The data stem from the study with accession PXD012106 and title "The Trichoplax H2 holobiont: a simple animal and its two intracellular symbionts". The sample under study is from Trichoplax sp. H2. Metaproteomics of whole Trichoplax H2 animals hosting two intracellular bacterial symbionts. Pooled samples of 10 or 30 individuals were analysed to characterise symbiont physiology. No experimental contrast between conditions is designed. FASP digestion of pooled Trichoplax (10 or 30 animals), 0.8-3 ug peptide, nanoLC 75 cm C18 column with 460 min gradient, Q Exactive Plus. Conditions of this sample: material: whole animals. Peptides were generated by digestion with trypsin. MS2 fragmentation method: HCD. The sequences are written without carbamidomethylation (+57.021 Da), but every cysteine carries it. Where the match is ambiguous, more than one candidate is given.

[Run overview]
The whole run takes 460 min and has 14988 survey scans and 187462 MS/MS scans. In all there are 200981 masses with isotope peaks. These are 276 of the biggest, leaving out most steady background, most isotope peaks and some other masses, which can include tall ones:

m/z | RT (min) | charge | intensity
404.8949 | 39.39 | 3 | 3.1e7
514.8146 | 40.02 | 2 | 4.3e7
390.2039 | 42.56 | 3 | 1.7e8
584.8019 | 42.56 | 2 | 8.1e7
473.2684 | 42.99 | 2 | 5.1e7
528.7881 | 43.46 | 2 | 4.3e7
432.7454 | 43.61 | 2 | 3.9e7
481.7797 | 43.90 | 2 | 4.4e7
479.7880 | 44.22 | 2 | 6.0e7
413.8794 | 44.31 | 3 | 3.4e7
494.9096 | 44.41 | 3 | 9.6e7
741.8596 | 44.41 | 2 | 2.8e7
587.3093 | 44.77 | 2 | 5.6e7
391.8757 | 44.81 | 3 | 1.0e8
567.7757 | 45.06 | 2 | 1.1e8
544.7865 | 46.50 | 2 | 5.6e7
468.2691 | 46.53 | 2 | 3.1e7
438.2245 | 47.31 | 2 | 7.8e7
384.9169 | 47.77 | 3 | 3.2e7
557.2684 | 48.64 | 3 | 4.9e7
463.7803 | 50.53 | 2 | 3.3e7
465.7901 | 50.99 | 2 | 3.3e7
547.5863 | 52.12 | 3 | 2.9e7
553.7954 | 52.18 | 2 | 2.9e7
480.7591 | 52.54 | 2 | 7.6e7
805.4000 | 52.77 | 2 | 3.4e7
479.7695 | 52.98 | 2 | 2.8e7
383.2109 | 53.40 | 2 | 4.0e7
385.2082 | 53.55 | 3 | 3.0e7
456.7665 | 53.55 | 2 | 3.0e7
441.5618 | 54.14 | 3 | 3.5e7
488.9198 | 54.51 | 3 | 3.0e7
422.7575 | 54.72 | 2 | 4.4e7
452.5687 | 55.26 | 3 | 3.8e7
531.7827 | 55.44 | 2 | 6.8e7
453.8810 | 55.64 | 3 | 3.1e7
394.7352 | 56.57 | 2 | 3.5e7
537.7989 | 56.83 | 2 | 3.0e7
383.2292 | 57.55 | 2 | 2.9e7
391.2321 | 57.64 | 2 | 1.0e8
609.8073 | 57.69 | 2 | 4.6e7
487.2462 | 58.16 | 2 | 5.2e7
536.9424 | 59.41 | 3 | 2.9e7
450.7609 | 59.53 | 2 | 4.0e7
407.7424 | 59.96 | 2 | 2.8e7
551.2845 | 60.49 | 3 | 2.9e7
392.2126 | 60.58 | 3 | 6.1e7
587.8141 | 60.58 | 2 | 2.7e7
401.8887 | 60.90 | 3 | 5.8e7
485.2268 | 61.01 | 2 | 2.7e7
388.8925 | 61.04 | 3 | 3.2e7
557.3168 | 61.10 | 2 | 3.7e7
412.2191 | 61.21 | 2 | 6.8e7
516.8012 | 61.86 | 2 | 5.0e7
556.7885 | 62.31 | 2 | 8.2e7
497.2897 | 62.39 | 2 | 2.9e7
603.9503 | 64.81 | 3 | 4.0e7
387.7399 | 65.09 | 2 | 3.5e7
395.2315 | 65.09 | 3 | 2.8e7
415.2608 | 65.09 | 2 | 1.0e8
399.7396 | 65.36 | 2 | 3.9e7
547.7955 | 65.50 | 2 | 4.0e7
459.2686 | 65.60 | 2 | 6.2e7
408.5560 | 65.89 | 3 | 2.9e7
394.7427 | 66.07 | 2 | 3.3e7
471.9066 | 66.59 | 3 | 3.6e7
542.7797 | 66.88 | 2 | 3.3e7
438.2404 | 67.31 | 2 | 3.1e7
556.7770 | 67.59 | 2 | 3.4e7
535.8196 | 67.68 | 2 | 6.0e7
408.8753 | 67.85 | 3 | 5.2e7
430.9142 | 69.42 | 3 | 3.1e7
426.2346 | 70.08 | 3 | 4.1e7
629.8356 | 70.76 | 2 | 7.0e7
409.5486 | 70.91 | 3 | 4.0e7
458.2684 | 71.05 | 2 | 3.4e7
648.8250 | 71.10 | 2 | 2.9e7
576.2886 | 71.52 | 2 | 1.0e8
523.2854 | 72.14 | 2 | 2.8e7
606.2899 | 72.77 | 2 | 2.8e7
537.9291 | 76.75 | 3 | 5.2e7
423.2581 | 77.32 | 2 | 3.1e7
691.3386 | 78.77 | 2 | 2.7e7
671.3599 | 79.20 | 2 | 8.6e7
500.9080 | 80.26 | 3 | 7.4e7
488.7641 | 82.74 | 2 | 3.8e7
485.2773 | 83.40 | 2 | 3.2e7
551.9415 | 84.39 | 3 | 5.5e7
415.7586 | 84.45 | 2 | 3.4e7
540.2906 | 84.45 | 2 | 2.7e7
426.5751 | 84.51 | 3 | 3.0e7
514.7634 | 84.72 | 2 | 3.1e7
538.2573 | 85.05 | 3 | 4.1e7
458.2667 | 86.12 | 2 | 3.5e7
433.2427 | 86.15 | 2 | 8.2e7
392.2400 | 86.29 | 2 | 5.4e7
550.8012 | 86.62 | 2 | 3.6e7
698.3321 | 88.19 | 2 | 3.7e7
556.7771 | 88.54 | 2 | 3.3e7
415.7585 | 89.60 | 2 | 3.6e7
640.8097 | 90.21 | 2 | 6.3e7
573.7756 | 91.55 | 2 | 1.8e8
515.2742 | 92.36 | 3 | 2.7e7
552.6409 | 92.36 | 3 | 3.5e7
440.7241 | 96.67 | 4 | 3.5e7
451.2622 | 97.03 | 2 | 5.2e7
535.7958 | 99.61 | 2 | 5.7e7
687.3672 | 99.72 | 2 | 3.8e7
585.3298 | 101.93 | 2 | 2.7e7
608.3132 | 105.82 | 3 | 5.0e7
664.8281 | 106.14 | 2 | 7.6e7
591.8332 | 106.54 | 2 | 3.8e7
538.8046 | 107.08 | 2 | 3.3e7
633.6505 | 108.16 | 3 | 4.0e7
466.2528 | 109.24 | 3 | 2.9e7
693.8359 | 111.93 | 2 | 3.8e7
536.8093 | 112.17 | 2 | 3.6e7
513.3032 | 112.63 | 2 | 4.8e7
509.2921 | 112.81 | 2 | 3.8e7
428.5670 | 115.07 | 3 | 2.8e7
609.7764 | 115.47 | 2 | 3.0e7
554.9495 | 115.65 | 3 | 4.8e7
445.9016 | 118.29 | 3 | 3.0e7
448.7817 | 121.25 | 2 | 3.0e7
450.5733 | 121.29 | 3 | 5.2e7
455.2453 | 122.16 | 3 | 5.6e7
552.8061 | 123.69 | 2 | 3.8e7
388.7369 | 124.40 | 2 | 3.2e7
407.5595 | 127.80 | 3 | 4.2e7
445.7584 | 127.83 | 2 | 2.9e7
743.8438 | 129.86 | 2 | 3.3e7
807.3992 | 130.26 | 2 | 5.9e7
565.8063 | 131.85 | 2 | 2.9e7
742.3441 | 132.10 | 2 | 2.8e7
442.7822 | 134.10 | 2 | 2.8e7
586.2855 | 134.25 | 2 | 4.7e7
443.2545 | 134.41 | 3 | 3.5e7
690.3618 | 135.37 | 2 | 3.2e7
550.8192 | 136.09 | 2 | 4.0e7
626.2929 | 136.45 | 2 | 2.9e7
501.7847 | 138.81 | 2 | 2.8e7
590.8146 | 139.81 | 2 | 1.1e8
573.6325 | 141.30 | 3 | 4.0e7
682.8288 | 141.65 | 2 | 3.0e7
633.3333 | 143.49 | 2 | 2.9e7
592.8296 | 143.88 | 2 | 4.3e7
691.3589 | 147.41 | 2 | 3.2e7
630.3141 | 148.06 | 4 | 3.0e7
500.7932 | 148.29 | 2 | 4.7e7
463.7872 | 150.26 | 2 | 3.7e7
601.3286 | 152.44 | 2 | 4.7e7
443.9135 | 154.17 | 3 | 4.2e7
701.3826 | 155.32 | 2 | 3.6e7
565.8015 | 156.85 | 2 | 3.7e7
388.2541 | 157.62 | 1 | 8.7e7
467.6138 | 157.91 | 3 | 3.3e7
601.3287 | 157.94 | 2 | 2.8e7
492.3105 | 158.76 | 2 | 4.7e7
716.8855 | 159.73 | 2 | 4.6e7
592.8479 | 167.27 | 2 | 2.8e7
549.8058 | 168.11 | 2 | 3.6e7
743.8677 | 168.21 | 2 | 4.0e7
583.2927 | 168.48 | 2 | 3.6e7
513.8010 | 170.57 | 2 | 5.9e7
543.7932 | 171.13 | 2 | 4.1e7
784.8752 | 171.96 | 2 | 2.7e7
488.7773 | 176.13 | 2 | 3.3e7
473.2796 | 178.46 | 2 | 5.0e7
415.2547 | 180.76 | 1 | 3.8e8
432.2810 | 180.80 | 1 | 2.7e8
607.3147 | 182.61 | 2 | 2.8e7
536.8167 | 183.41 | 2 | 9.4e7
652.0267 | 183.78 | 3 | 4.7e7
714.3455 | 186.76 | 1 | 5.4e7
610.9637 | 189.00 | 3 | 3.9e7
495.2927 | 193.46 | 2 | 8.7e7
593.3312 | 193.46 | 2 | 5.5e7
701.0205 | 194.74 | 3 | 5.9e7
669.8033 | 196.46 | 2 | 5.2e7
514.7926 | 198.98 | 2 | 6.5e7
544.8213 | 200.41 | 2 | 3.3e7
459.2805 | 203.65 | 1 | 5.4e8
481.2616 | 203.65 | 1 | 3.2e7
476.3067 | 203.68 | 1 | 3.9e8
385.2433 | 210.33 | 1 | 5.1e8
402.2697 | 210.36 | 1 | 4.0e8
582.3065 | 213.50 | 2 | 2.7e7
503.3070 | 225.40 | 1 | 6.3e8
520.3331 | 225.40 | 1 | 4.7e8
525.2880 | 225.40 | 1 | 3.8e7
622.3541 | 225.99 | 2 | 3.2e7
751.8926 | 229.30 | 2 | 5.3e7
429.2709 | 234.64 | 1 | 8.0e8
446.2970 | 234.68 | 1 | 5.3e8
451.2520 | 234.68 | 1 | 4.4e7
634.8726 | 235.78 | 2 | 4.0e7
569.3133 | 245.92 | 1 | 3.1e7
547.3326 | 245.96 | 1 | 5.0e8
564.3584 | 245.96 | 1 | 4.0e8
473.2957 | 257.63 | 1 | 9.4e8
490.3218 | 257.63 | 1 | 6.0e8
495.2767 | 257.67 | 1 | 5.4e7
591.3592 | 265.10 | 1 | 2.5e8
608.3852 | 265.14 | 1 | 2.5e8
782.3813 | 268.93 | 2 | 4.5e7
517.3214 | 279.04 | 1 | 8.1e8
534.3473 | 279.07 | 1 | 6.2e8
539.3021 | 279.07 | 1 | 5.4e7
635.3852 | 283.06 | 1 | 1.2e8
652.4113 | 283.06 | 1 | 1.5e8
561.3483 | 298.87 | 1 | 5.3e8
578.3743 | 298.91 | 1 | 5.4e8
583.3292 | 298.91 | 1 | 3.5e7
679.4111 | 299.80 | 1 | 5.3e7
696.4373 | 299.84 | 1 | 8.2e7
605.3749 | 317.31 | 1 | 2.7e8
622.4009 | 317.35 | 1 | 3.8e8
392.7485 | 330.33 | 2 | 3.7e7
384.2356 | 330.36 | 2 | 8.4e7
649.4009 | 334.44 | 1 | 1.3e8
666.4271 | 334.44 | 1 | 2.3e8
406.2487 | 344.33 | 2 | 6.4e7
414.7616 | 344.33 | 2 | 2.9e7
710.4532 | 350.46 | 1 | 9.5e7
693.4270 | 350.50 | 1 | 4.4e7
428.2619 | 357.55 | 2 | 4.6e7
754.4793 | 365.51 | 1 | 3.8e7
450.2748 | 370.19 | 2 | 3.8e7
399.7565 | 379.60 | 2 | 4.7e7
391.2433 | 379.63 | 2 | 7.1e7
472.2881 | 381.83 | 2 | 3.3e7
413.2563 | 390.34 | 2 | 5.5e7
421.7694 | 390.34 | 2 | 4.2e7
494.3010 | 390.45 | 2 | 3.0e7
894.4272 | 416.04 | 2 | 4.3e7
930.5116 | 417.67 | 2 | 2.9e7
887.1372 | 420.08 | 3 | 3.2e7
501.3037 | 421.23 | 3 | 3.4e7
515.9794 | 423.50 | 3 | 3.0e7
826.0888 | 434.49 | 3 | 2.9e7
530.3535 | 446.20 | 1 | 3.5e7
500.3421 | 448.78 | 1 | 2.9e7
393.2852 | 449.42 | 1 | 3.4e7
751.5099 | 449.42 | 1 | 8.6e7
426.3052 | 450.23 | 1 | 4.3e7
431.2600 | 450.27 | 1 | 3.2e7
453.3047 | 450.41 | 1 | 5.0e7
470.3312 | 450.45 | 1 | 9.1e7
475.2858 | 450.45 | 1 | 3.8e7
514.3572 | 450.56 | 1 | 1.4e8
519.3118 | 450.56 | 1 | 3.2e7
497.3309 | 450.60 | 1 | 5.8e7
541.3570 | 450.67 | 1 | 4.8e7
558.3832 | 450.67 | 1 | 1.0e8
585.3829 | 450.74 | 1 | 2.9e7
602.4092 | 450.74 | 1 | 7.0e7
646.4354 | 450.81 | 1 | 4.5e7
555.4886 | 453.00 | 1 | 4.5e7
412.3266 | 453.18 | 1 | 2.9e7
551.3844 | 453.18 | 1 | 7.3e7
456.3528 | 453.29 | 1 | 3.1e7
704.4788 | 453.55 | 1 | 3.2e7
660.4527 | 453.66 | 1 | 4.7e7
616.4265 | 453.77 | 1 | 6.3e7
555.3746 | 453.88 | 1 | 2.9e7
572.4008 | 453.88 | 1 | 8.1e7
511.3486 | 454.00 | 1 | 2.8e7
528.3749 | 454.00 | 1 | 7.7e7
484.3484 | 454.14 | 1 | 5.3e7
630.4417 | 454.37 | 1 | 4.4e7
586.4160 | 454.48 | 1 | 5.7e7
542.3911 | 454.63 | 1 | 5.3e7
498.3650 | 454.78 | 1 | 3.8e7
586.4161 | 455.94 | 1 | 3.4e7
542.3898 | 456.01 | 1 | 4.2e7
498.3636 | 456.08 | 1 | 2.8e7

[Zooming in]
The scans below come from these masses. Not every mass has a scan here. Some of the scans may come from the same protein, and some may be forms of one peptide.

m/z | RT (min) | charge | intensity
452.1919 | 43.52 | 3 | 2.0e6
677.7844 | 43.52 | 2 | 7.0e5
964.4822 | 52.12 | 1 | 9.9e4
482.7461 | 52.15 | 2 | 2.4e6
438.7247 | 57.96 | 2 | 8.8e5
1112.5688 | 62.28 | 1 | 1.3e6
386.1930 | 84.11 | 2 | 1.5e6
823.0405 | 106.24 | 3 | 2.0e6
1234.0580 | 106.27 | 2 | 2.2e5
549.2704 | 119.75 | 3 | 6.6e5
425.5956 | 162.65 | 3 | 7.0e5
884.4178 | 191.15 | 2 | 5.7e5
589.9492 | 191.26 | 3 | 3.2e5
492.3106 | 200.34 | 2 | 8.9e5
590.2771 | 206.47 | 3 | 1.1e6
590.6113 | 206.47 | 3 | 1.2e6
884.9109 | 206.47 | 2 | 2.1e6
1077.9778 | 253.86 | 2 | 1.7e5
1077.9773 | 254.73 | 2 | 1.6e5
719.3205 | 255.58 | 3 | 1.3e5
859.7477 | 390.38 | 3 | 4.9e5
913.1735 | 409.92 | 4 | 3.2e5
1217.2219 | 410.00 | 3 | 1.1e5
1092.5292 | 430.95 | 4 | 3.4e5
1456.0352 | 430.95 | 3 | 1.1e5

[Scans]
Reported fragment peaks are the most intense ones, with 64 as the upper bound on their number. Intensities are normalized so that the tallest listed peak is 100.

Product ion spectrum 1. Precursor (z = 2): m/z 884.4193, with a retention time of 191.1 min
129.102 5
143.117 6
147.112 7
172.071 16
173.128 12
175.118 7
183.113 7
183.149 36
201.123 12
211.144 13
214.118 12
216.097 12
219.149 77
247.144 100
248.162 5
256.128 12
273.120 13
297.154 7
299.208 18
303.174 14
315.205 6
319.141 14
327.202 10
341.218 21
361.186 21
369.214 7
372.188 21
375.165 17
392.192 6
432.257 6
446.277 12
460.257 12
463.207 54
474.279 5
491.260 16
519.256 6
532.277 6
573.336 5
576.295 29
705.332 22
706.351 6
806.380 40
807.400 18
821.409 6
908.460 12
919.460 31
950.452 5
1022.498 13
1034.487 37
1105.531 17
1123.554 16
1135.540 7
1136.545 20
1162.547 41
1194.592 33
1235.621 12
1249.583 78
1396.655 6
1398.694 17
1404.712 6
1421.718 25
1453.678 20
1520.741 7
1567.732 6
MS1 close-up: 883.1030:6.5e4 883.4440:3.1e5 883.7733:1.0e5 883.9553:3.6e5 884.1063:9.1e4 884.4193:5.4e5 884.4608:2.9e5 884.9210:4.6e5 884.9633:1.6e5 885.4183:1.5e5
What it could be:
  VTNGFSGADLTEICQR	almost certain, 99%
Assignments: 175.118 [y1], 303.174 [y2], 463.207 [y3], 576.295 [y4], 705.332 [y5], 806.380 [y6], 919.460 [y7], 1034.487 [y8], 1105.531 [y9], 1162.547 [y10], 1249.583 [y11], 1396.655 [y12], 1453.678 [y13], 1567.732 [y14], 201.123 [b2], 372.188 [b4], 519.256 [b5], 183.113 [b2-H2O], 297.154 [b3-H2O], 173.128 [a2], 491.260 [a5], 216.097 [internal SGA], 273.120 [internal TNG], 319.141 [internal NGF]
Another precursor seems to contribute: TGPIYVSVESSEQLEK, 2+, precursor 883.44. Ions: 147.112 [y1], 256.128 [b3], 369.214 [b4], 532.277 [b5], 1135.540 [y10]

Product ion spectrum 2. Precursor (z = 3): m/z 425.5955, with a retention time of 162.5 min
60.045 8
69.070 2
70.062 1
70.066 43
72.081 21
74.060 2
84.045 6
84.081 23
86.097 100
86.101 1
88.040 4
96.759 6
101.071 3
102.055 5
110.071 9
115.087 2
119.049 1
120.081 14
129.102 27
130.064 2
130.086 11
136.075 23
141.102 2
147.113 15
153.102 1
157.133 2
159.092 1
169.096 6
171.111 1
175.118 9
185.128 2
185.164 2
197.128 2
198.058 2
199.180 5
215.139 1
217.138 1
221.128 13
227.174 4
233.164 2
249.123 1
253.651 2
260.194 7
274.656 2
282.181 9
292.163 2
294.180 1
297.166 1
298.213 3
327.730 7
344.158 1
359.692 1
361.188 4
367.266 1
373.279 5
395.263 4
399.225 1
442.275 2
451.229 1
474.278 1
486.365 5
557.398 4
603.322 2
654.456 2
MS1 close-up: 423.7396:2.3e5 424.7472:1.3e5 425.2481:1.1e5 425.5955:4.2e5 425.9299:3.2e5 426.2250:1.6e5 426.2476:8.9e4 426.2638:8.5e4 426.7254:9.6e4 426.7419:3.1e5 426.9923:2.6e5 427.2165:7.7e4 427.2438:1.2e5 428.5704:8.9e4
What it could be:
  YKEISPALLIK	almost certain, 99%
Assignments: 147.113 [y1], 74.060 [y1²⁺], 260.194 [y2], 373.279 [y3], 486.365 [y4], 557.398 [y5], 654.456 [y6], 327.730 [y6²⁺], 292.163 [b2], 359.692 [b6²⁺], 129.102 [y1-H2O], 130.086 [y1-NH3], 603.322 [b5-H2O], 141.102 [internal PA-CO], 157.133 [internal AL-CO], 169.096 [internal PA], 185.128 [internal AL], 199.180 [internal LL-CO], 227.174 [internal LL], 282.181 [internal PAL], 298.213 [internal ALL], 395.263 [internal PALL], 60.045 [Imm-S], 70.066 [Imm-P], 84.045 [Imm-E-H2O], 84.081 [Imm-K-NH3], 86.097 [Imm-L/I], 102.055 [Imm-E], 136.075 [Imm-Y]

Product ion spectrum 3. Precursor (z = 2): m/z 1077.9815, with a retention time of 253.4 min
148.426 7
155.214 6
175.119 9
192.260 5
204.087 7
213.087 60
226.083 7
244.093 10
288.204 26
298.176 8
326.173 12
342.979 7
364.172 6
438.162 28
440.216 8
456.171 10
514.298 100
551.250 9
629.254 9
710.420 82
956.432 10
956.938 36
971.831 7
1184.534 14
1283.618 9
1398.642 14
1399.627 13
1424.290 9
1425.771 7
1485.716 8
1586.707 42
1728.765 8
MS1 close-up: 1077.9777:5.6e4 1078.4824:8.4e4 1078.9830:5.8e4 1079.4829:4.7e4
What it could be:
  ENPDIGMDVDDEDPVPEIR	almost certain, 99%
Assignments: 175.119 [y1], 288.204 [y2], 514.298 [y4], 710.420 [y6], 1184.534 [y10], 1283.618 [y11], 1398.642 [y12], 1586.707 [y14], 956.432 [y17²⁺], 244.093 [b2], 456.171 [b4], 226.083 [b2-H2O], 438.162 [b4-H2O], 551.250 [b5-H2O], 213.087 [internal PD], 326.173 [internal PDI], 440.216 [internal NPDI]

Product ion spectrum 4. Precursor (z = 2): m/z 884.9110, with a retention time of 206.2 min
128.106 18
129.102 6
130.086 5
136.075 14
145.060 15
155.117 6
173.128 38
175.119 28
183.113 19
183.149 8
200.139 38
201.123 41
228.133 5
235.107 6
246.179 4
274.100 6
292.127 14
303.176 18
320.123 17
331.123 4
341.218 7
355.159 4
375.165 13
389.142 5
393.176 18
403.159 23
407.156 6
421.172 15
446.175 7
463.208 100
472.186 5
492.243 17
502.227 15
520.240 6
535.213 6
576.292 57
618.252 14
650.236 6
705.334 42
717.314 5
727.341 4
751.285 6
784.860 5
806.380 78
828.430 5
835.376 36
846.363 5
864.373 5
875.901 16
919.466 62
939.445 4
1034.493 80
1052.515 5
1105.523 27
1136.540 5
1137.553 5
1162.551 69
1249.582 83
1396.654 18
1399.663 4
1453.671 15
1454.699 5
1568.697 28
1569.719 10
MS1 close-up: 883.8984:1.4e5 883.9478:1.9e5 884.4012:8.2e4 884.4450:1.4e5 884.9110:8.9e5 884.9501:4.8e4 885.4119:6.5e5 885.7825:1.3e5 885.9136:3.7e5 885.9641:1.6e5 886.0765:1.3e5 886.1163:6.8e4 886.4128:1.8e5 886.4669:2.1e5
Relative to scan 1, this peptide measures about 0.98 Da heavier. The peaks in common include scan 1's y6, y7, y8, y9, y10, y11, y12 and y13. Shifted by that mass: that scan's b5 to 520.240, y14 to 1568.697.
What it could be:
  VTN(deam)GFSGADLTEICQR	almost certain, 99%
Assignments: 175.119 [y1], 303.176 [y2], 463.208 [y3], 576.292 [y4], 705.334 [y5], 806.380 [y6], 919.466 [y7], 1034.493 [y8], 1105.523 [y9], 1162.551 [y10], 1249.582 [y11], 1396.654 [y12], 1453.671 [y13], 727.341 [y13²⁺], 1568.697 [y14], 784.860 [y14²⁺], 835.376 [y15²⁺], 201.123 [b2], 520.240 [b5], 183.113 [b2-H2O], 355.159 [b4-H2O], 502.227 [b5-H2O], 717.314 [b8-H2O], 173.128 [a2], 492.243 [a5], 875.901 [p-H2O²⁺], 145.060 [internal SG], 235.107 [internal FS], 292.127 [internal GFS], 320.123 [internal N(deam)GF], 331.123 [internal SGAD], 407.156 [internal N(deam)GFS], 421.172 [internal TN(deam)GF]

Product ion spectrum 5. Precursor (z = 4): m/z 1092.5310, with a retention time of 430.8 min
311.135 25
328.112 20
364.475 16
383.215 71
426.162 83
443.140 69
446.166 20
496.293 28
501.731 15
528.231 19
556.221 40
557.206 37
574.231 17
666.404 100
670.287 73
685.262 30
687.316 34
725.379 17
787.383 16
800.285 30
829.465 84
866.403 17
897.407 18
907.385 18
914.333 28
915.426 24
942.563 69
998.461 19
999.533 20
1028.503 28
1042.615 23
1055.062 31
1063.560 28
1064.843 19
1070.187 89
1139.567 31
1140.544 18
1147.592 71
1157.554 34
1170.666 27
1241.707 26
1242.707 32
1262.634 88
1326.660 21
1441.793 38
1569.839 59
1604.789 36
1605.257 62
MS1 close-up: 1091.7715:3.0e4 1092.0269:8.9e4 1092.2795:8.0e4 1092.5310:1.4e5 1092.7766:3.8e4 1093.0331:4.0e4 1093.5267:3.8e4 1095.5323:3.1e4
What it could be:
  QAQDMILDLEPDDDLEDNPAQSEVIEQAAEVLYGLIHAR isolated at M+3	highly likely, 85%
Assignments: 383.215 [y3], 496.293 [y4], 666.404 [y6], 829.465 [y7], 942.563 [y8], 1170.666 [y10], 1241.707 [y11], 1569.839 [y14], 999.533 [y18²⁺], 1063.560 [y19²⁺], 1147.592 [y21²⁺], 1326.660 [y24²⁺], 574.231 [b5], 687.316 [b6], 915.426 [b8], 1028.503 [b9], 1157.554 [b10], 1055.062 [y19-NH3²⁺], 311.135 [b3-NH3], 426.162 [b4-NH3], 556.221 [b5-H2O], 557.206 [b5-NH3], 670.287 [b6-NH3], 897.407 [b8-H2O], 1140.544 [b10-NH3], 328.112 [internal PDD], 443.140 [internal PDDD], 1242.707 [y11 iso1]

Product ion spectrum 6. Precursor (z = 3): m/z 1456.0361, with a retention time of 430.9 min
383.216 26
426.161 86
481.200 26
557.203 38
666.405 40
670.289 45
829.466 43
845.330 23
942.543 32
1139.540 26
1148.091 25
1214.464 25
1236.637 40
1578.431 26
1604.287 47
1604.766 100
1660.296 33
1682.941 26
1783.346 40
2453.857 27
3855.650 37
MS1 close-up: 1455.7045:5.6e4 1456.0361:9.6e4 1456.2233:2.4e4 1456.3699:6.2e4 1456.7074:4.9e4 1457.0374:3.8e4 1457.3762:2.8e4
What it could be:
  QAQDMILDLEPDDDLEDNPAQ(deam)SEVIEQAAEVLYGLIHAR isolated at M+1	less likely, 30%
  QAQDMILDLEPDDDLEDNPAQSEVIEQAAEVLYGLIHAR isolated at M+2	less likely, 15%
  QAQDMILDLEPDDDLEDN(deam)PAQSEVIEQAAEVLYGLIHAR isolated at M+1	less likely, 10%
Assignments, taking the likeliest candidate: 383.216 [y3], 666.405 [y6], 829.466 [y7], 942.543 [y8], 1682.941 [y15], 1148.091 [y21²⁺], 1604.766 [y29²⁺], 1783.346 [y32²⁺], 1660.296 [y30-H2O²⁺], 426.161 [b4-NH3], 557.203 [b5-NH3], 670.289 [b6-NH3], 1139.540 [b10-H2O]

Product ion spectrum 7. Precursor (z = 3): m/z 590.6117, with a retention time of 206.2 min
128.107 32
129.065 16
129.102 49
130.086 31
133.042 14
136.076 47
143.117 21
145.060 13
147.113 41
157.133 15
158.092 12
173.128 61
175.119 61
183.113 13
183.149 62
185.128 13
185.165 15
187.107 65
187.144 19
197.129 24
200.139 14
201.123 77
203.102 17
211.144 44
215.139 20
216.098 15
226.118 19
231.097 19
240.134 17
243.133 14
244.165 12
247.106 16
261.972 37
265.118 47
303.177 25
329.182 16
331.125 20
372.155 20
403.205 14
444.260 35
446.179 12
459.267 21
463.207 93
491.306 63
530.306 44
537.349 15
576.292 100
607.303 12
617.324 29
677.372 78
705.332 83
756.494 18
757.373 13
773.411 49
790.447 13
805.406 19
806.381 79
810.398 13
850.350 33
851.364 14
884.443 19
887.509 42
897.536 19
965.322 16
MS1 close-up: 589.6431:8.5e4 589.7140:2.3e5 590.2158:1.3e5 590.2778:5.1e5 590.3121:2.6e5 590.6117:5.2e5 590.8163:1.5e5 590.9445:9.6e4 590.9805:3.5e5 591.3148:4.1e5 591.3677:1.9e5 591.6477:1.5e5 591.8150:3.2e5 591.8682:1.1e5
What it could be:
  VTN(deam)GFSGADLTEICQR isolated at M+1	highly likely, 90%
Assignments: 175.119 [y1], 303.177 [y2], 463.207 [y3], 576.292 [y4], 705.332 [y5], 806.381 [y6], 201.123 [b2], 850.350 [b9], 158.092 [y1-NH3], 446.179 [y3-NH3], 183.113 [b2-H2O], 173.128 [a2], 216.098 [internal SGA], 331.125 [internal SGAD], 133.042 [Imm-C(cam)]

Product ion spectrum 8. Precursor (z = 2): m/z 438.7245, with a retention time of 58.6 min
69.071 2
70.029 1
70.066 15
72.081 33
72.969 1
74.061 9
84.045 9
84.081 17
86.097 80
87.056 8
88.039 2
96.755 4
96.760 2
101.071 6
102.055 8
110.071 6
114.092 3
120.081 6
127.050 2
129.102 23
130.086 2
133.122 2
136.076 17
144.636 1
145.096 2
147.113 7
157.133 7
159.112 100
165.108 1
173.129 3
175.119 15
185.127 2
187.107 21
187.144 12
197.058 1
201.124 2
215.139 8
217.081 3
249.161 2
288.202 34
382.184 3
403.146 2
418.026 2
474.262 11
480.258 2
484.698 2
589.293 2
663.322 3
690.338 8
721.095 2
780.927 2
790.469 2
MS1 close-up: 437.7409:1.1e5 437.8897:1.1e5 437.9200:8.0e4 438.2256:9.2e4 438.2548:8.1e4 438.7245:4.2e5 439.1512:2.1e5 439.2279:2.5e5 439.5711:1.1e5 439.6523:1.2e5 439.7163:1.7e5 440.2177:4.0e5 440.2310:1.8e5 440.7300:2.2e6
What it could be:
  SVTDADIR	almost certain, 99%
Assignments: 175.119 [y1], 288.202 [y2], 474.262 [y4], 589.293 [y5], 690.338 [y6], 187.107 [b2], 159.112 [a2], 173.129 [internal VT-CO], 201.124 [internal VT], 217.081 [internal TD], 403.146 [internal TDAD], 72.081 [Imm-V], 74.061 [Imm-T], 86.097 [Imm-L/I], 88.039 [Imm-D]

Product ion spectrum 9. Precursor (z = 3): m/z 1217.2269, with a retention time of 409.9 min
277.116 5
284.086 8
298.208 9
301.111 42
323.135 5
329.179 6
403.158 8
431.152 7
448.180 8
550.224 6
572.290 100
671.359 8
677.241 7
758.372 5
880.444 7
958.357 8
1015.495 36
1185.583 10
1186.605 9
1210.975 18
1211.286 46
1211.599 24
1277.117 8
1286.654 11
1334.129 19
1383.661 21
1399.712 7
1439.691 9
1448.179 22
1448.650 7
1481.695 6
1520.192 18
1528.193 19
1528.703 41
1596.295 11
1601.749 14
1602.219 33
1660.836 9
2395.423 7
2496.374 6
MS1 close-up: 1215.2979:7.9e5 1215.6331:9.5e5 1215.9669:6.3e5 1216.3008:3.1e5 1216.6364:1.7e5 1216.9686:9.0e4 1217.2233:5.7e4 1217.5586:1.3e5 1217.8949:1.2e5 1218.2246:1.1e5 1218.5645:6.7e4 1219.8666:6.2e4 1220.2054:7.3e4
What it could be:
  GNEFFCEVDEDYIQDKFNLTGLSEQVPHYR	highly likely, 90%
Assignments: 572.290 [y4], 671.359 [y5], 1015.495 [y8], 1185.583 [y10], 1286.654 [y11], 1399.712 [y12], 1660.836 [y14], 1334.129 [y22²⁺], 1383.661 [y23²⁺], 1448.179 [y24²⁺], 1528.193 [y25²⁺], 1601.749 [y26²⁺], 301.111 [b3], 448.180 [b4], 1439.691 [y24-NH3²⁺], 284.086 [b3-NH3], 431.152 [b4-NH3], 277.116 [internal EF], 329.179 [internal NLT], 1528.703 [y25²⁺ iso1]

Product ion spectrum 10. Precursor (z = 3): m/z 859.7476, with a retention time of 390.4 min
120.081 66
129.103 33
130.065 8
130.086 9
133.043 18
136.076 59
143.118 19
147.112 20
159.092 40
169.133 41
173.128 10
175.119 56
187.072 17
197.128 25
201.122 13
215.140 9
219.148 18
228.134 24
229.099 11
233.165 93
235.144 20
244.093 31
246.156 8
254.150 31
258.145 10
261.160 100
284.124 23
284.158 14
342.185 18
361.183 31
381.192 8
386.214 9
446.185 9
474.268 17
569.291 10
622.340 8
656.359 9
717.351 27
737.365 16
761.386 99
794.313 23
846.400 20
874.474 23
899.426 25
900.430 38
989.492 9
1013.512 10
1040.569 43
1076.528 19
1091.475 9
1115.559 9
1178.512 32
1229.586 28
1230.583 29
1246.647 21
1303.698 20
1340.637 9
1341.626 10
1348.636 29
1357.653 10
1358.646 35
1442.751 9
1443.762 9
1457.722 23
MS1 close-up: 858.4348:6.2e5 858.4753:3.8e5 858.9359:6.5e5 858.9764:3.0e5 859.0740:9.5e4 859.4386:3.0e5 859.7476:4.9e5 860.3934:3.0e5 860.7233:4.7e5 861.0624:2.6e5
What it could be:
  VYCENQPMLPVGLSDIPGESMLK	highly likely, 90%
Assignments: 147.112 [y1], 761.386 [y7], 381.192 [y7²⁺], 874.474 [y8], 989.492 [y9], 1076.528 [y10], 1246.647 [y12], 1442.751 [y14], 1013.512 [y19²⁺], 794.313 [b6], 129.103 [y1-H2O], 130.086 [y1-NH3], 1230.583 [y22-H2O²⁺], 235.144 [a2], 254.150 [internal PVG], 258.145 [internal GLS], 284.124 [internal PGE], 342.185 [internal PML], 569.291 [internal PVGLSD], 133.043 [Imm-C(cam)], 136.076 [Imm-Y], 1443.762 [y14 iso1]
Another precursor seems to contribute: EGVSQQLGNWMGISNMENELGER, 3+, precursor 860.06. Ions: 175.119 [y1], 187.072 [b2], 361.183 [y3], 474.268 [y4], 717.351 [y6], 1091.475 [y9], 1178.512 [y10]

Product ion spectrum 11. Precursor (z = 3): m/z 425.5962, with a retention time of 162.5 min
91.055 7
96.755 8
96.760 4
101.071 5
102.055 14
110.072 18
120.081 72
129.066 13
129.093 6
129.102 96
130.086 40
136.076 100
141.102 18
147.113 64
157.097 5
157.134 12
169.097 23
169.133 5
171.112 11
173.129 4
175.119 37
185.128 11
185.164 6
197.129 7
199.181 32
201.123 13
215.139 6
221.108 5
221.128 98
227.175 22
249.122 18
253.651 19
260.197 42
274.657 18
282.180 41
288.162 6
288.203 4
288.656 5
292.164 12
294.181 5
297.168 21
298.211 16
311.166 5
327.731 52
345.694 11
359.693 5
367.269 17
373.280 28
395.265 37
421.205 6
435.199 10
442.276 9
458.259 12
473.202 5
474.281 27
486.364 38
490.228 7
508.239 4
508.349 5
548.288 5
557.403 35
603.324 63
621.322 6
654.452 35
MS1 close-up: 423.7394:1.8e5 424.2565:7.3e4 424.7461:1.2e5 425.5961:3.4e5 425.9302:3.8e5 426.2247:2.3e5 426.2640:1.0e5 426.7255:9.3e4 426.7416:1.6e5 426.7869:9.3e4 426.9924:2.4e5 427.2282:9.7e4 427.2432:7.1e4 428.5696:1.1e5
Same precursor as scan 2 and at about the same time. Shared peaks include that scan's b6²⁺, y1, y2, y3, y4, y5, y6 and y6²⁺.
What it could be:
  YKEISPALLIK	almost certain, 98%
Assignments: 147.113 [y1], 260.197 [y2], 373.280 [y3], 486.364 [y4], 557.403 [y5], 654.452 [y6], 327.731 [y6²⁺], 292.164 [b2], 421.205 [b3], 621.322 [b5], 311.166 [b5²⁺], 359.693 [b6²⁺], 129.102 [y1-H2O], 130.086 [y1-NH3], 282.180 [internal PAL], 298.211 [internal ALL], 395.265 [internal PALL], 458.259 [internal KEIS], 508.349 [internal PALLI], 102.055 [Imm-E], 136.076 [Imm-Y]

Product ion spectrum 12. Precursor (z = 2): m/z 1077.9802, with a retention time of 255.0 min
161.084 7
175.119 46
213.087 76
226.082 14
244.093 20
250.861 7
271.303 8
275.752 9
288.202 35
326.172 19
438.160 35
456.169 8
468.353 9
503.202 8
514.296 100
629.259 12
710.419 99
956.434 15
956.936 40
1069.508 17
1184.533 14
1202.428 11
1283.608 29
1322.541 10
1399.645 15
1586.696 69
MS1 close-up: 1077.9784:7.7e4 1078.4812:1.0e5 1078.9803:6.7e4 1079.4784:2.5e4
The same precursor as scan 3, but 2 min later. The peaks in common include that scan's y1, y2, y4, y6, y10, y11, y14 and y17²⁺.
What it could be:
  ENPDIGMDVDDEDPVPEIR	almost certain, 99%
Assignments: 175.119 [y1], 288.202 [y2], 514.296 [y4], 710.419 [y6], 1069.508 [y9], 1184.533 [y10], 1283.608 [y11], 1586.696 [y14], 956.434 [y17²⁺], 244.093 [b2], 456.169 [b4], 226.082 [b2-H2O], 438.160 [b4-H2O], 213.087 [internal PD], 326.172 [internal PDI], 629.259 [internal PDIGMD]

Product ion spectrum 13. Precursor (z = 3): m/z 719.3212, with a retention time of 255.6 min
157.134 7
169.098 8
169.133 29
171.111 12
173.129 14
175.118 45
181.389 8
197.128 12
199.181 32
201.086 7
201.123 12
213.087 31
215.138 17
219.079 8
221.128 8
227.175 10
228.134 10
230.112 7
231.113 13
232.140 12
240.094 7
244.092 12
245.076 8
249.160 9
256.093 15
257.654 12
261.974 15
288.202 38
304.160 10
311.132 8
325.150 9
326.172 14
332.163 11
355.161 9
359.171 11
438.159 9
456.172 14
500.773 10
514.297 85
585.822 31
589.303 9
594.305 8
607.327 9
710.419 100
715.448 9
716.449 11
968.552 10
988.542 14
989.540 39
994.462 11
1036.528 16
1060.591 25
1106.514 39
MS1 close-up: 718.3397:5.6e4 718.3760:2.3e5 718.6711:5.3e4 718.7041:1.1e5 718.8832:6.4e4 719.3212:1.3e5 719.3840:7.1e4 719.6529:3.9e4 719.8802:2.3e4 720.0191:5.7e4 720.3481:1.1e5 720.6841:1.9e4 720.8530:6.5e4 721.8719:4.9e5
What it could be:
  ENPDIGMDVDDEDPVPEIR isolated at M+1	highly likely, 90%
Assignments: 175.118 [y1], 288.202 [y2], 514.297 [y4], 257.654 [y4²⁺], 710.419 [y6], 244.092 [b2], 456.172 [b4], 438.159 [b4-H2O], 326.172 [internal PDI]

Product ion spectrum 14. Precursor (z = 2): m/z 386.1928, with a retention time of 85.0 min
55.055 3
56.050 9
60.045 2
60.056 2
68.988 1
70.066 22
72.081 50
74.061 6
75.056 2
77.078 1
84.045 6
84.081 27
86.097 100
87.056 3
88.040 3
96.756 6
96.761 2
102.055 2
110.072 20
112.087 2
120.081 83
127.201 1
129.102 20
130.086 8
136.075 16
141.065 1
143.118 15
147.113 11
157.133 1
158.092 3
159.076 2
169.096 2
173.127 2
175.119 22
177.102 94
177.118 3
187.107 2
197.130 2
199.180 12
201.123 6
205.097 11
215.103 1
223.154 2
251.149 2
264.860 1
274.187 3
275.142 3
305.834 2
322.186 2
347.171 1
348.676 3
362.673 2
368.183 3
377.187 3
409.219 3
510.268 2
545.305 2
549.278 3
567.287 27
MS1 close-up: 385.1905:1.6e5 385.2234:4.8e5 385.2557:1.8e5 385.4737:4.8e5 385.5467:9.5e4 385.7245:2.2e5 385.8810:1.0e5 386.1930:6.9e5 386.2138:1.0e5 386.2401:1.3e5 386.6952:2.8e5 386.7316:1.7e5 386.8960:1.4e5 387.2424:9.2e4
What it could be:
  GFGTSFR	almost certain, 98%
Assignments: 175.119 [y1], 322.186 [y2], 409.219 [y3], 510.268 [y4], 567.287 [y5], 205.097 [b2], 158.092 [y1-NH3], 549.278 [y5-H2O], 275.142 [y5-H2O²⁺], 348.676 [y6-H2O²⁺], 177.102 [a2], 377.187 [p-H2O²⁺], 60.045 [Imm-S], 74.061 [Imm-T], 112.087 [Imm-R-NH3], 120.081 [Imm-F]

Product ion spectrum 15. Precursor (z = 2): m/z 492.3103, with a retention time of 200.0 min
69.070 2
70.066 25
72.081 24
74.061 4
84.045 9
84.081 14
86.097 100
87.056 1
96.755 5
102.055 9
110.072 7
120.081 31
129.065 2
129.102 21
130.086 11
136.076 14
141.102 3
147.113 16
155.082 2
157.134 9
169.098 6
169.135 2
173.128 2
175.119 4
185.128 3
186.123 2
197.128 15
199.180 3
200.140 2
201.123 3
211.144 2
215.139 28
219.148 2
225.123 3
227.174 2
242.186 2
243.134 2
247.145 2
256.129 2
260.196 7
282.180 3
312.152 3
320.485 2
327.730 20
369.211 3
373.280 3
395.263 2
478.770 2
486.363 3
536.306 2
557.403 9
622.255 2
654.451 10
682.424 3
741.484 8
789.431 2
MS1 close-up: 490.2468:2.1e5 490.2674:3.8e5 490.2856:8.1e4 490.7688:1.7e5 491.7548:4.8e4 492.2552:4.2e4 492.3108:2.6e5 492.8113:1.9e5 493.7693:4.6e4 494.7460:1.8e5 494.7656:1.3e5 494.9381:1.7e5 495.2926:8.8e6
Compared with scan 2, the neutral mass is about 291.16 Da lighter. Recurring here: scan 2's y1, y2, y3, y4, y5, y6 and y6²⁺.
What it could be:
  EISPALLIK	almost certain, 99%
Assignments: 147.113 [y1], 260.196 [y2], 373.280 [y3], 486.363 [y4], 557.403 [y5], 654.451 [y6], 327.730 [y6²⁺], 741.484 [y7], 243.134 [b2], 129.102 [y1-H2O], 130.086 [y1-NH3], 242.186 [y2-H2O], 225.123 [b2-H2O], 312.152 [b3-H2O], 102.055 [a1], 215.139 [a2], 141.102 [internal PA-CO], 157.134 [internal AL-CO], 169.098 [internal PA], 173.128 [internal IS-CO], 185.128 [internal AL], 199.180 [internal LL-CO], 201.123 [internal IS], 227.174 [internal LL], 256.129 [internal SPA], 282.180 [internal PAL], 369.211 [internal ISPA], 395.263 [internal PALL], 70.066 [Imm-P], 84.045 [Imm-E-H2O], 84.081 [Imm-K-NH3], 86.097 [Imm-L/I]

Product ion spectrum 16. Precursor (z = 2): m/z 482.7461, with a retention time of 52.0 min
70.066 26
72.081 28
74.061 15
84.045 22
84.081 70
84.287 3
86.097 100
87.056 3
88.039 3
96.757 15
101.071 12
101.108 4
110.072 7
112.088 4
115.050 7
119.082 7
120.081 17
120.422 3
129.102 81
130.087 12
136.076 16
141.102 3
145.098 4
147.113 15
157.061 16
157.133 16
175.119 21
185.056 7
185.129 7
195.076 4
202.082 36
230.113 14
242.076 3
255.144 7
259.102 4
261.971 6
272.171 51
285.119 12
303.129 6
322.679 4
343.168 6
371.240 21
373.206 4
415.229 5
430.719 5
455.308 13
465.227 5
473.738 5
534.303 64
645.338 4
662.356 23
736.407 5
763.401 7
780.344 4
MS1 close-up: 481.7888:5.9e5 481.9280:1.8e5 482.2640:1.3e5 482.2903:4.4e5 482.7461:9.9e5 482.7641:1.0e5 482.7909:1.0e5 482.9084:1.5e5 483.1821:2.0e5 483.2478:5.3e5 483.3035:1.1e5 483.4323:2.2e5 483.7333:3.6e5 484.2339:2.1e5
What it could be:
  SNTQYVPR	almost certain, 99%
Assignments: 175.119 [y1], 272.171 [y2], 371.240 [y3], 534.303 [y4], 662.356 [y5], 763.401 [y6], 202.082 [b2], 303.129 [b3], 255.144 [y2-NH3], 645.338 [y5-NH3], 373.206 [y6-H2O²⁺], 430.719 [y7-NH3²⁺], 185.056 [b2-NH3], 285.119 [b3-H2O], 473.738 [p-H2O²⁺], 70.066 [Imm-P], 72.081 [Imm-V], 74.061 [Imm-T], 84.045 [Imm-Q-NH3], 87.056 [Imm-N], 101.071 [Imm-Q], 112.088 [Imm-R-NH3], 136.076 [Imm-Y]

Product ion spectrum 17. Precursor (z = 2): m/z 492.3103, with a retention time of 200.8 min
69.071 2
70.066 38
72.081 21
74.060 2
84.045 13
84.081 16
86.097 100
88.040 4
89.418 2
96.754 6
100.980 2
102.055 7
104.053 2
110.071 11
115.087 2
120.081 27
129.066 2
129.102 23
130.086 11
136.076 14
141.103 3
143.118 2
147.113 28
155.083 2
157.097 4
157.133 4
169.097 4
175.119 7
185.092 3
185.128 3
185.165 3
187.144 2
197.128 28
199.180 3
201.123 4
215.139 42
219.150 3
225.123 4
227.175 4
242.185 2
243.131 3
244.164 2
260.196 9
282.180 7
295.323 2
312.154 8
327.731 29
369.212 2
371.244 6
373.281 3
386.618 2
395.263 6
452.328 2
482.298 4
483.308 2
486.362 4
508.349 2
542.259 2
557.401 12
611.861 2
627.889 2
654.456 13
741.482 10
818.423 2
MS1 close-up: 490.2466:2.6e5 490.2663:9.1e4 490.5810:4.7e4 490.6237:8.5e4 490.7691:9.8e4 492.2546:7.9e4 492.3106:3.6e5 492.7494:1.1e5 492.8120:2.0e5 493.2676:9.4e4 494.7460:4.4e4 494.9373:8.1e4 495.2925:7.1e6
The same precursor as scan 15. The peaks in common include scan 15's y1, y2, y3, y4, y5, y6, y6²⁺ and y7.
What it could be:
  EISPALLIK	almost certain, 99%
Assignments: 147.113 [y1], 260.196 [y2], 373.281 [y3], 486.362 [y4], 557.401 [y5], 654.456 [y6], 327.731 [y6²⁺], 741.482 [y7], 371.244 [y7²⁺], 243.131 [b2], 129.102 [y1-H2O], 130.086 [y1-NH3], 242.185 [y2-H2O], 225.123 [b2-H2O], 312.154 [b3-H2O], 102.055 [a1], 215.139 [a2], 483.308 [p-H2O²⁺], 141.103 [internal PA-CO], 157.097 [internal SP-CO], 157.133 [internal AL-CO], 169.097 [internal PA], 185.092 [internal SP], 185.128 [internal AL], 199.180 [internal LL-CO], 201.123 [internal IS], 227.175 [internal LL], 282.180 [internal PAL], 369.212 [internal ISPA], 395.263 [internal PALL], 508.349 [internal PALLI], 70.066 [Imm-P], 84.045 [Imm-E-H2O], 84.081 [Imm-K-NH3], 86.097 [Imm-L/I]

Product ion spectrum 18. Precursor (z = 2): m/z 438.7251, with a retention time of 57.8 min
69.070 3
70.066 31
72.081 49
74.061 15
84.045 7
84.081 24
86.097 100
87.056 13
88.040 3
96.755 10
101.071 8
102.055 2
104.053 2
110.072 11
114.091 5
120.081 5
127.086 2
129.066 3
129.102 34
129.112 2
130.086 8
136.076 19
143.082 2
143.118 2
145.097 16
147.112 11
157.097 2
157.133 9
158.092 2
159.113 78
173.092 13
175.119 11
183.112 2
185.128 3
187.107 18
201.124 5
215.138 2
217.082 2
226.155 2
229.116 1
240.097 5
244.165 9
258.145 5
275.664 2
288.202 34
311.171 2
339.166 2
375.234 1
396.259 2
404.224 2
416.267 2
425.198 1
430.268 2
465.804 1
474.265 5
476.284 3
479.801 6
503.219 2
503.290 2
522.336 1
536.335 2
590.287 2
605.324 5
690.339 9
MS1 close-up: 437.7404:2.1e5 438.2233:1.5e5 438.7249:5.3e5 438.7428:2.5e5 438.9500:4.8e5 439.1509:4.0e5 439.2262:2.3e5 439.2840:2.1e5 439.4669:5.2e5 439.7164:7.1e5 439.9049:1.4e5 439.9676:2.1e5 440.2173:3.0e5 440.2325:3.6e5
The same precursor as scan 8. Recurring here: that scan's b2, y1, y2, y4 and y6.
What it could be:
  SVTDADIR	highly likely, 90%
Assignments: 175.119 [y1], 288.202 [y2], 474.265 [y4], 690.339 [y6], 187.107 [b2], 158.092 [y1-NH3], 159.113 [a2], 183.112 [internal VT-H2O], 201.124 [internal VT], 217.082 [internal TD], 229.116 [internal DI], 72.081 [Imm-V], 74.061 [Imm-T], 86.097 [Imm-L/I], 88.040 [Imm-D], 129.112 [Imm-R]

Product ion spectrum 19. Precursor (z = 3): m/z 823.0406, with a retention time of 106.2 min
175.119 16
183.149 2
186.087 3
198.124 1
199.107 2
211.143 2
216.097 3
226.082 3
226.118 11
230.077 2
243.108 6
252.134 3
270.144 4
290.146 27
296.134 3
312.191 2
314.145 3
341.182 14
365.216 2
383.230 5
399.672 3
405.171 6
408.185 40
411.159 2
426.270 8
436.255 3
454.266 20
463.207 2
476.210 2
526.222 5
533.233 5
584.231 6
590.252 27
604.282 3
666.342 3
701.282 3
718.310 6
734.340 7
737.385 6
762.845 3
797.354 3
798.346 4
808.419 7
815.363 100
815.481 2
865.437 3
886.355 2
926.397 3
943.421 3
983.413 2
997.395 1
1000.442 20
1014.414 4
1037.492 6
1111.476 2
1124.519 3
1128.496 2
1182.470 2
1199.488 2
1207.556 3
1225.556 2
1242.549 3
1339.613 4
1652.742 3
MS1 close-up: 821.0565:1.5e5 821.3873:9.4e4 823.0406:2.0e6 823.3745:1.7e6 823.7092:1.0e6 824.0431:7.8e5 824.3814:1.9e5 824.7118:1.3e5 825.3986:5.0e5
What it could be:
  LPTAAPDAAGGDSTNQGQPQGGADDR	almost certain, 99%
Assignments: 175.119 [y1], 290.146 [y2], 405.171 [y3], 476.210 [y4], 533.233 [y5], 590.252 [y6], 718.310 [y7], 815.363 [y8], 408.185 [y8²⁺], 943.421 [y9], 1000.442 [y10], 1128.496 [y11], 1242.549 [y12], 211.143 [b2], 312.191 [b3], 383.230 [b4], 454.266 [b5], 666.342 [b7], 737.385 [b8], 808.419 [b9], 865.437 [b10], 1037.492 [b12], 1124.519 [b13], 1225.556 [b14], 1339.613 [b15], 1652.742 [b18], 701.282 [y7-NH3], 797.354 [y8-H2O], 399.672 [y8-NH3²⁺], 926.397 [y9-NH3], 463.207 [y9-H2O²⁺], 983.413 [y10-NH3], 1111.476 [y11-NH3], 365.216 [b4-H2O], 436.255 [b5-H2O], 1207.556 [b14-H2O], 183.149 [a2], 426.270 [a5], 186.087 [internal QG], 198.124 [internal QP-CO], 199.107 [internal PT], 216.097 [internal TN], 226.118 [internal QP], 230.077 [internal GGD], 243.108 [internal NQ], 252.134 [internal PTA-H2O], 270.144 [internal PTA], 314.145 [internal QGQ], 341.182 [internal PTAA], 526.222 [internal PQGGAD]

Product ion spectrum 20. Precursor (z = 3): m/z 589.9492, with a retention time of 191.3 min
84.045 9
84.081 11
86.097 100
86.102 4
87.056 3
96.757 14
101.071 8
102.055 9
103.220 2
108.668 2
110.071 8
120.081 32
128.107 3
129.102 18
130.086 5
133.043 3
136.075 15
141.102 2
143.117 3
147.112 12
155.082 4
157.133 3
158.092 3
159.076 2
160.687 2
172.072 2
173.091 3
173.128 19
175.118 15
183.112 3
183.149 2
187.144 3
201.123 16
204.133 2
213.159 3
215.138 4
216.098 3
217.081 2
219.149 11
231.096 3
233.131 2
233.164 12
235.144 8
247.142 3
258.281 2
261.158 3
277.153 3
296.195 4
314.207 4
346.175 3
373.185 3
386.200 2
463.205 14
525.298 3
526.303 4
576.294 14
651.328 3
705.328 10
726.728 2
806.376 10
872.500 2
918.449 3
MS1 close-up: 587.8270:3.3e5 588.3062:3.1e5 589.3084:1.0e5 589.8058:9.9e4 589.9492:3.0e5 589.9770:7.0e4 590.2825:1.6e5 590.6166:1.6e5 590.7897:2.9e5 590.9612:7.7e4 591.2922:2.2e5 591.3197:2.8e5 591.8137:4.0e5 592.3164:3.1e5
The same neutral mass as scan 1, in a different charge state and at about the same time. The peaks in common include that scan's b2, y1, y3, y4, y5 and y6.
What it could be:
  VTNGFSGADLTEICQR	highly likely, 90%
Assignments: 175.118 [y1], 463.205 [y3], 576.294 [y4], 705.328 [y5], 806.376 [y6], 201.123 [b2], 158.092 [y1-NH3], 183.112 [b2-H2O], 173.128 [a2], 172.072 [internal NG], 187.144 [internal LT-CO], 215.138 [internal LT], 216.098 [internal TN], 231.096 [internal TE], 84.045 [Imm-E-H2O], 86.097 [Imm-L/I], 87.056 [Imm-N], 101.071 [Imm-Q], 102.055 [Imm-E], 120.081 [Imm-F], 133.043 [Imm-C(cam)]

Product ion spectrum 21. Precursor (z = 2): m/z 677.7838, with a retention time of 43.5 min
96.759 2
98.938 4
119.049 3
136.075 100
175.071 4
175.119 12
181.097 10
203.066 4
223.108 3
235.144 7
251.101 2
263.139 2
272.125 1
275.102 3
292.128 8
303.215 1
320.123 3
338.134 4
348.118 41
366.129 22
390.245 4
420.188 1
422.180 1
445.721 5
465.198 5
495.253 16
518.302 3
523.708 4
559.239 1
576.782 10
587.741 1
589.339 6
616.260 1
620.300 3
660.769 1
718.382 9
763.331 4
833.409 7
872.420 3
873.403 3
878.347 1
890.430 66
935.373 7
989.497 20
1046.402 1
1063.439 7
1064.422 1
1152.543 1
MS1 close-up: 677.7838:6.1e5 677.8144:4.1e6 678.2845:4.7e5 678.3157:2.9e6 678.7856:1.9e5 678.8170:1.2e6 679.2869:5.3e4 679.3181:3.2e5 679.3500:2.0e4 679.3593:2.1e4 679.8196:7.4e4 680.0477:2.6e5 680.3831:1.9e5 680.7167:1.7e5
What it could be:
  YQQGDFGHCSR	almost certain, 99%
Assignments: 175.119 [y1], 422.180 [y3], 559.239 [y4], 616.260 [y5], 763.331 [y6], 878.347 [y7], 935.373 [y8], 1063.439 [y9], 292.128 [b2], 420.188 [b3], 1046.402 [y9-NH3], 523.708 [y9-NH3²⁺], 587.741 [y10-NH3²⁺], 275.102 [b2-NH3], 320.123 [internal GDF], 136.075 [Imm-Y]

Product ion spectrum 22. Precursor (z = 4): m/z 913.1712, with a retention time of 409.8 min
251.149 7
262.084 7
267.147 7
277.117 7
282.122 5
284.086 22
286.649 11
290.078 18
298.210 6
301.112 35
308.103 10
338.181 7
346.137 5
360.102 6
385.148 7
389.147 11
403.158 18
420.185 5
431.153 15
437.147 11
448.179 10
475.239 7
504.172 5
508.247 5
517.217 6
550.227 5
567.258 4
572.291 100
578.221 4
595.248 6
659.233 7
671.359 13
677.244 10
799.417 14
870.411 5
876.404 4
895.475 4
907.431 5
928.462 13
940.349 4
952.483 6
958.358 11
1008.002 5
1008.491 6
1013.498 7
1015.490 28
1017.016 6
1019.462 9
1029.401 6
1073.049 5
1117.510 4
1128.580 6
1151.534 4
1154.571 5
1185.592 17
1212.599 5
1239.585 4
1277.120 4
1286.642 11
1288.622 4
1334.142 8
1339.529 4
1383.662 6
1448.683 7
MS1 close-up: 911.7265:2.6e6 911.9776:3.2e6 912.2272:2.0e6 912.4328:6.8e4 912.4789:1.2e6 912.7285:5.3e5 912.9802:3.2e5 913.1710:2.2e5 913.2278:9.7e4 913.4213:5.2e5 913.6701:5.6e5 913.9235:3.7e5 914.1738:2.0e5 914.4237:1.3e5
Same neutral mass as scan 9, at another charge and at about the same time. The peaks in common include scan 9's b4, y4, y5, y8, y10, y11, y22²⁺ and y23²⁺.
What it could be:
  GNEFFCEVDEDYIQDKFNLTGLSEQVPHYR	almost certain, 99%
Assignments: 338.181 [y2], 475.239 [y3], 572.291 [y4], 286.649 [y4²⁺], 671.359 [y5], 799.417 [y6], 267.147 [y6³⁺], 928.462 [y7], 1015.490 [y8], 508.247 [y8²⁺], 1128.580 [y9], 1185.592 [y10], 1286.642 [y11], 952.483 [y16²⁺], 1073.049 [y18²⁺], 1154.571 [y19²⁺], 1334.142 [y22²⁺], 1383.662 [y23²⁺], 301.112 [b3], 448.179 [b4], 595.248 [b5], 1008.002 [y17-NH3²⁺], 284.086 [b3-NH3], 431.153 [b4-NH3], 578.221 [b5-NH3], 420.185 [a4], 262.084 [internal CE-CO], 277.117 [internal EF], 290.078 [internal CE], 308.103 [internal FC], 360.102 [internal DED], 389.147 [internal CEV], 437.147 [internal FCE], 504.172 [internal CEVD]

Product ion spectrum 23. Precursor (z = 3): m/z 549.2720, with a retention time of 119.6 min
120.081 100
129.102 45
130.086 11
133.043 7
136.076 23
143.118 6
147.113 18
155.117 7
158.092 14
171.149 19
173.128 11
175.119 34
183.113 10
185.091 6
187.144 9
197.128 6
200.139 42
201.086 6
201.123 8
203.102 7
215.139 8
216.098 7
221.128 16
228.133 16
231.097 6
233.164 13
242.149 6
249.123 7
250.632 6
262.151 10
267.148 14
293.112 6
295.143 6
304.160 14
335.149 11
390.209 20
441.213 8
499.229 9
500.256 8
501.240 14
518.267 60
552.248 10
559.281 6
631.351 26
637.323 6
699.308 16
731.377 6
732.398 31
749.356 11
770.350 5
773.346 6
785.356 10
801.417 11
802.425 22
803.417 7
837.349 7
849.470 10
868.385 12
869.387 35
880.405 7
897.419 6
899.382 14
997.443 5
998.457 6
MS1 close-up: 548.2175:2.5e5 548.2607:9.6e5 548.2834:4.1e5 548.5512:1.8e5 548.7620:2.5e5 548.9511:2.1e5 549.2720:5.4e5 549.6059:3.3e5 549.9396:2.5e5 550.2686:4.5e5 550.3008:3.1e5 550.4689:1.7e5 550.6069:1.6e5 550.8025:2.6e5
What it could be:
  KYEMFSQTLQQSR	almost certain, 99%
Assignments: 175.119 [y1], 262.151 [y2], 390.209 [y3], 518.267 [y4], 631.351 [y5], 732.398 [y6], 552.248 [b4], 158.092 [y1-NH3], 500.256 [y4-H2O], 501.240 [y4-NH3], 250.632 [y4-H2O²⁺], 997.443 [b8-H2O], 499.229 [b8-H2O²⁺], 187.144 [internal TL-CO], 197.128 [internal TL-H2O], 215.139 [internal TL], 216.098 [internal SQ], 242.149 [internal LQ], 293.112 [internal YE], 120.081 [Imm-F], 136.076 [Imm-Y]

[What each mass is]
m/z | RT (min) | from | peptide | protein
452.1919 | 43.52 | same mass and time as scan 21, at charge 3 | YQQGDFGHCSR | Casein kinase II subunit beta (B3RP36)
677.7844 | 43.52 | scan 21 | YQQGDFGHCSR | Casein kinase II subunit beta (B3RP36)
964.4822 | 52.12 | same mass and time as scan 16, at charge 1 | SNTQYVPR | Casein kinase II subunit beta (B3RP36)
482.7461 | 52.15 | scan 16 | SNTQYVPR | Casein kinase II subunit beta (B3RP36)
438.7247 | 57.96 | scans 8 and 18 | SVTDADIR | vesicle-fusing ATPase (B3S3Z3)
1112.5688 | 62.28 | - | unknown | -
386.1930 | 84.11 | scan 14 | GFGTSFR | vesicle-fusing ATPase (B3S3Z3)
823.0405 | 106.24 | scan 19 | LPTAAPDAAGGDSTNQGQPQGGADDR | vesicle-fusing ATPase (B3S3Z3)
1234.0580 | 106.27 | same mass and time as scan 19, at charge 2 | LPTAAPDAAGGDSTNQGQPQGGADDR | vesicle-fusing ATPase (B3S3Z3)
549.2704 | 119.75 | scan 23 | KYEMFSQTLQQSR | vesicle-fusing ATPase (B3S3Z3)
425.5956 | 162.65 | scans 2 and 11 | YKEISPALLIK | Expressed protein (B3SBU9)
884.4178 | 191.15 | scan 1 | VTNGFSGADLTEICQR | vesicle-fusing ATPase (B3S3Z3)
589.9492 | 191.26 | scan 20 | VTNGFSGADLTEICQR | vesicle-fusing ATPase (B3S3Z3)
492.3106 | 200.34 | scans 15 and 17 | EISPALLIK | Expressed protein (B3SBU9)
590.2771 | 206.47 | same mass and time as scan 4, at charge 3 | VTN(deam)GFSGADLTEICQR | vesicle-fusing ATPase (B3S3Z3)
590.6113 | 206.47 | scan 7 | VTN(deam)GFSGADLTEICQR isolated at M+1 | vesicle-fusing ATPase (B3S3Z3)
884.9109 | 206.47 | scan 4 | VTN(deam)GFSGADLTEICQR | vesicle-fusing ATPase (B3S3Z3)
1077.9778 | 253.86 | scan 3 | ENPDIGMDVDDEDPVPEIR | vesicle-fusing ATPase (B3S3Z3)
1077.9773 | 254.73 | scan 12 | ENPDIGMDVDDEDPVPEIR | vesicle-fusing ATPase (B3S3Z3)
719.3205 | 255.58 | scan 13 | ENPDIGMDVDDEDPVPEIR isolated at M+1 | vesicle-fusing ATPase (B3S3Z3)
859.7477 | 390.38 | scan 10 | VYCENQPMLPVGLSDIPGESMLK | Casein kinase II subunit beta (B3RP36)
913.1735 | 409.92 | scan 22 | GNEFFCEVDEDYIQDKFNLTGLSEQVPHYR | Casein kinase II subunit beta (B3RP36)
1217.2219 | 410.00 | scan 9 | GNEFFCEVDEDYIQDKFNLTGLSEQVPHYR | Casein kinase II subunit beta (B3RP36)
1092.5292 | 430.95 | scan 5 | QAQDMILDLEPDDDLEDNPAQSEVIEQAAEVLYGLIHAR isolated at M+3 | Casein kinase II subunit beta (B3RP36)
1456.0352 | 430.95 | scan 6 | QAQDMILDLEPDDDLEDNPAQ(deam)SEVIEQAAEVLYGLIHAR isolated at M+1 (only a guess) | Casein kinase II subunit beta (B3RP36), if the peptide is right

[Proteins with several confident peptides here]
- Scans 1, 3, 4, 7, 8, 12, 13, 14, 18, 19, 20 and 23: 6 peptides of vesicle-fusing ATPase (TRIADDRAFT_58897, B3S3Z3, Trichoplax adhaerens). These scans cover residues 695-710, 732-750 and 764-817 of its 872 residues.
- Scans 2, 11, 15 and 17: 2 peptides of Expressed protein (TRIADDRAFT_64370, B3SBU9, Trichoplax adhaerens). These scans cover residues 266-276 of its 298 residues.
- Scans 5, 9, 10, 16, 21 and 22: 5 peptides of Casein kinase II subunit beta (TRIADDRAFT_6279, B3RP36, Trichoplax adhaerens). These scans cover residues 18-86, 101-134 and 179-186 of its 209 residues. Scan 6 may belong here too.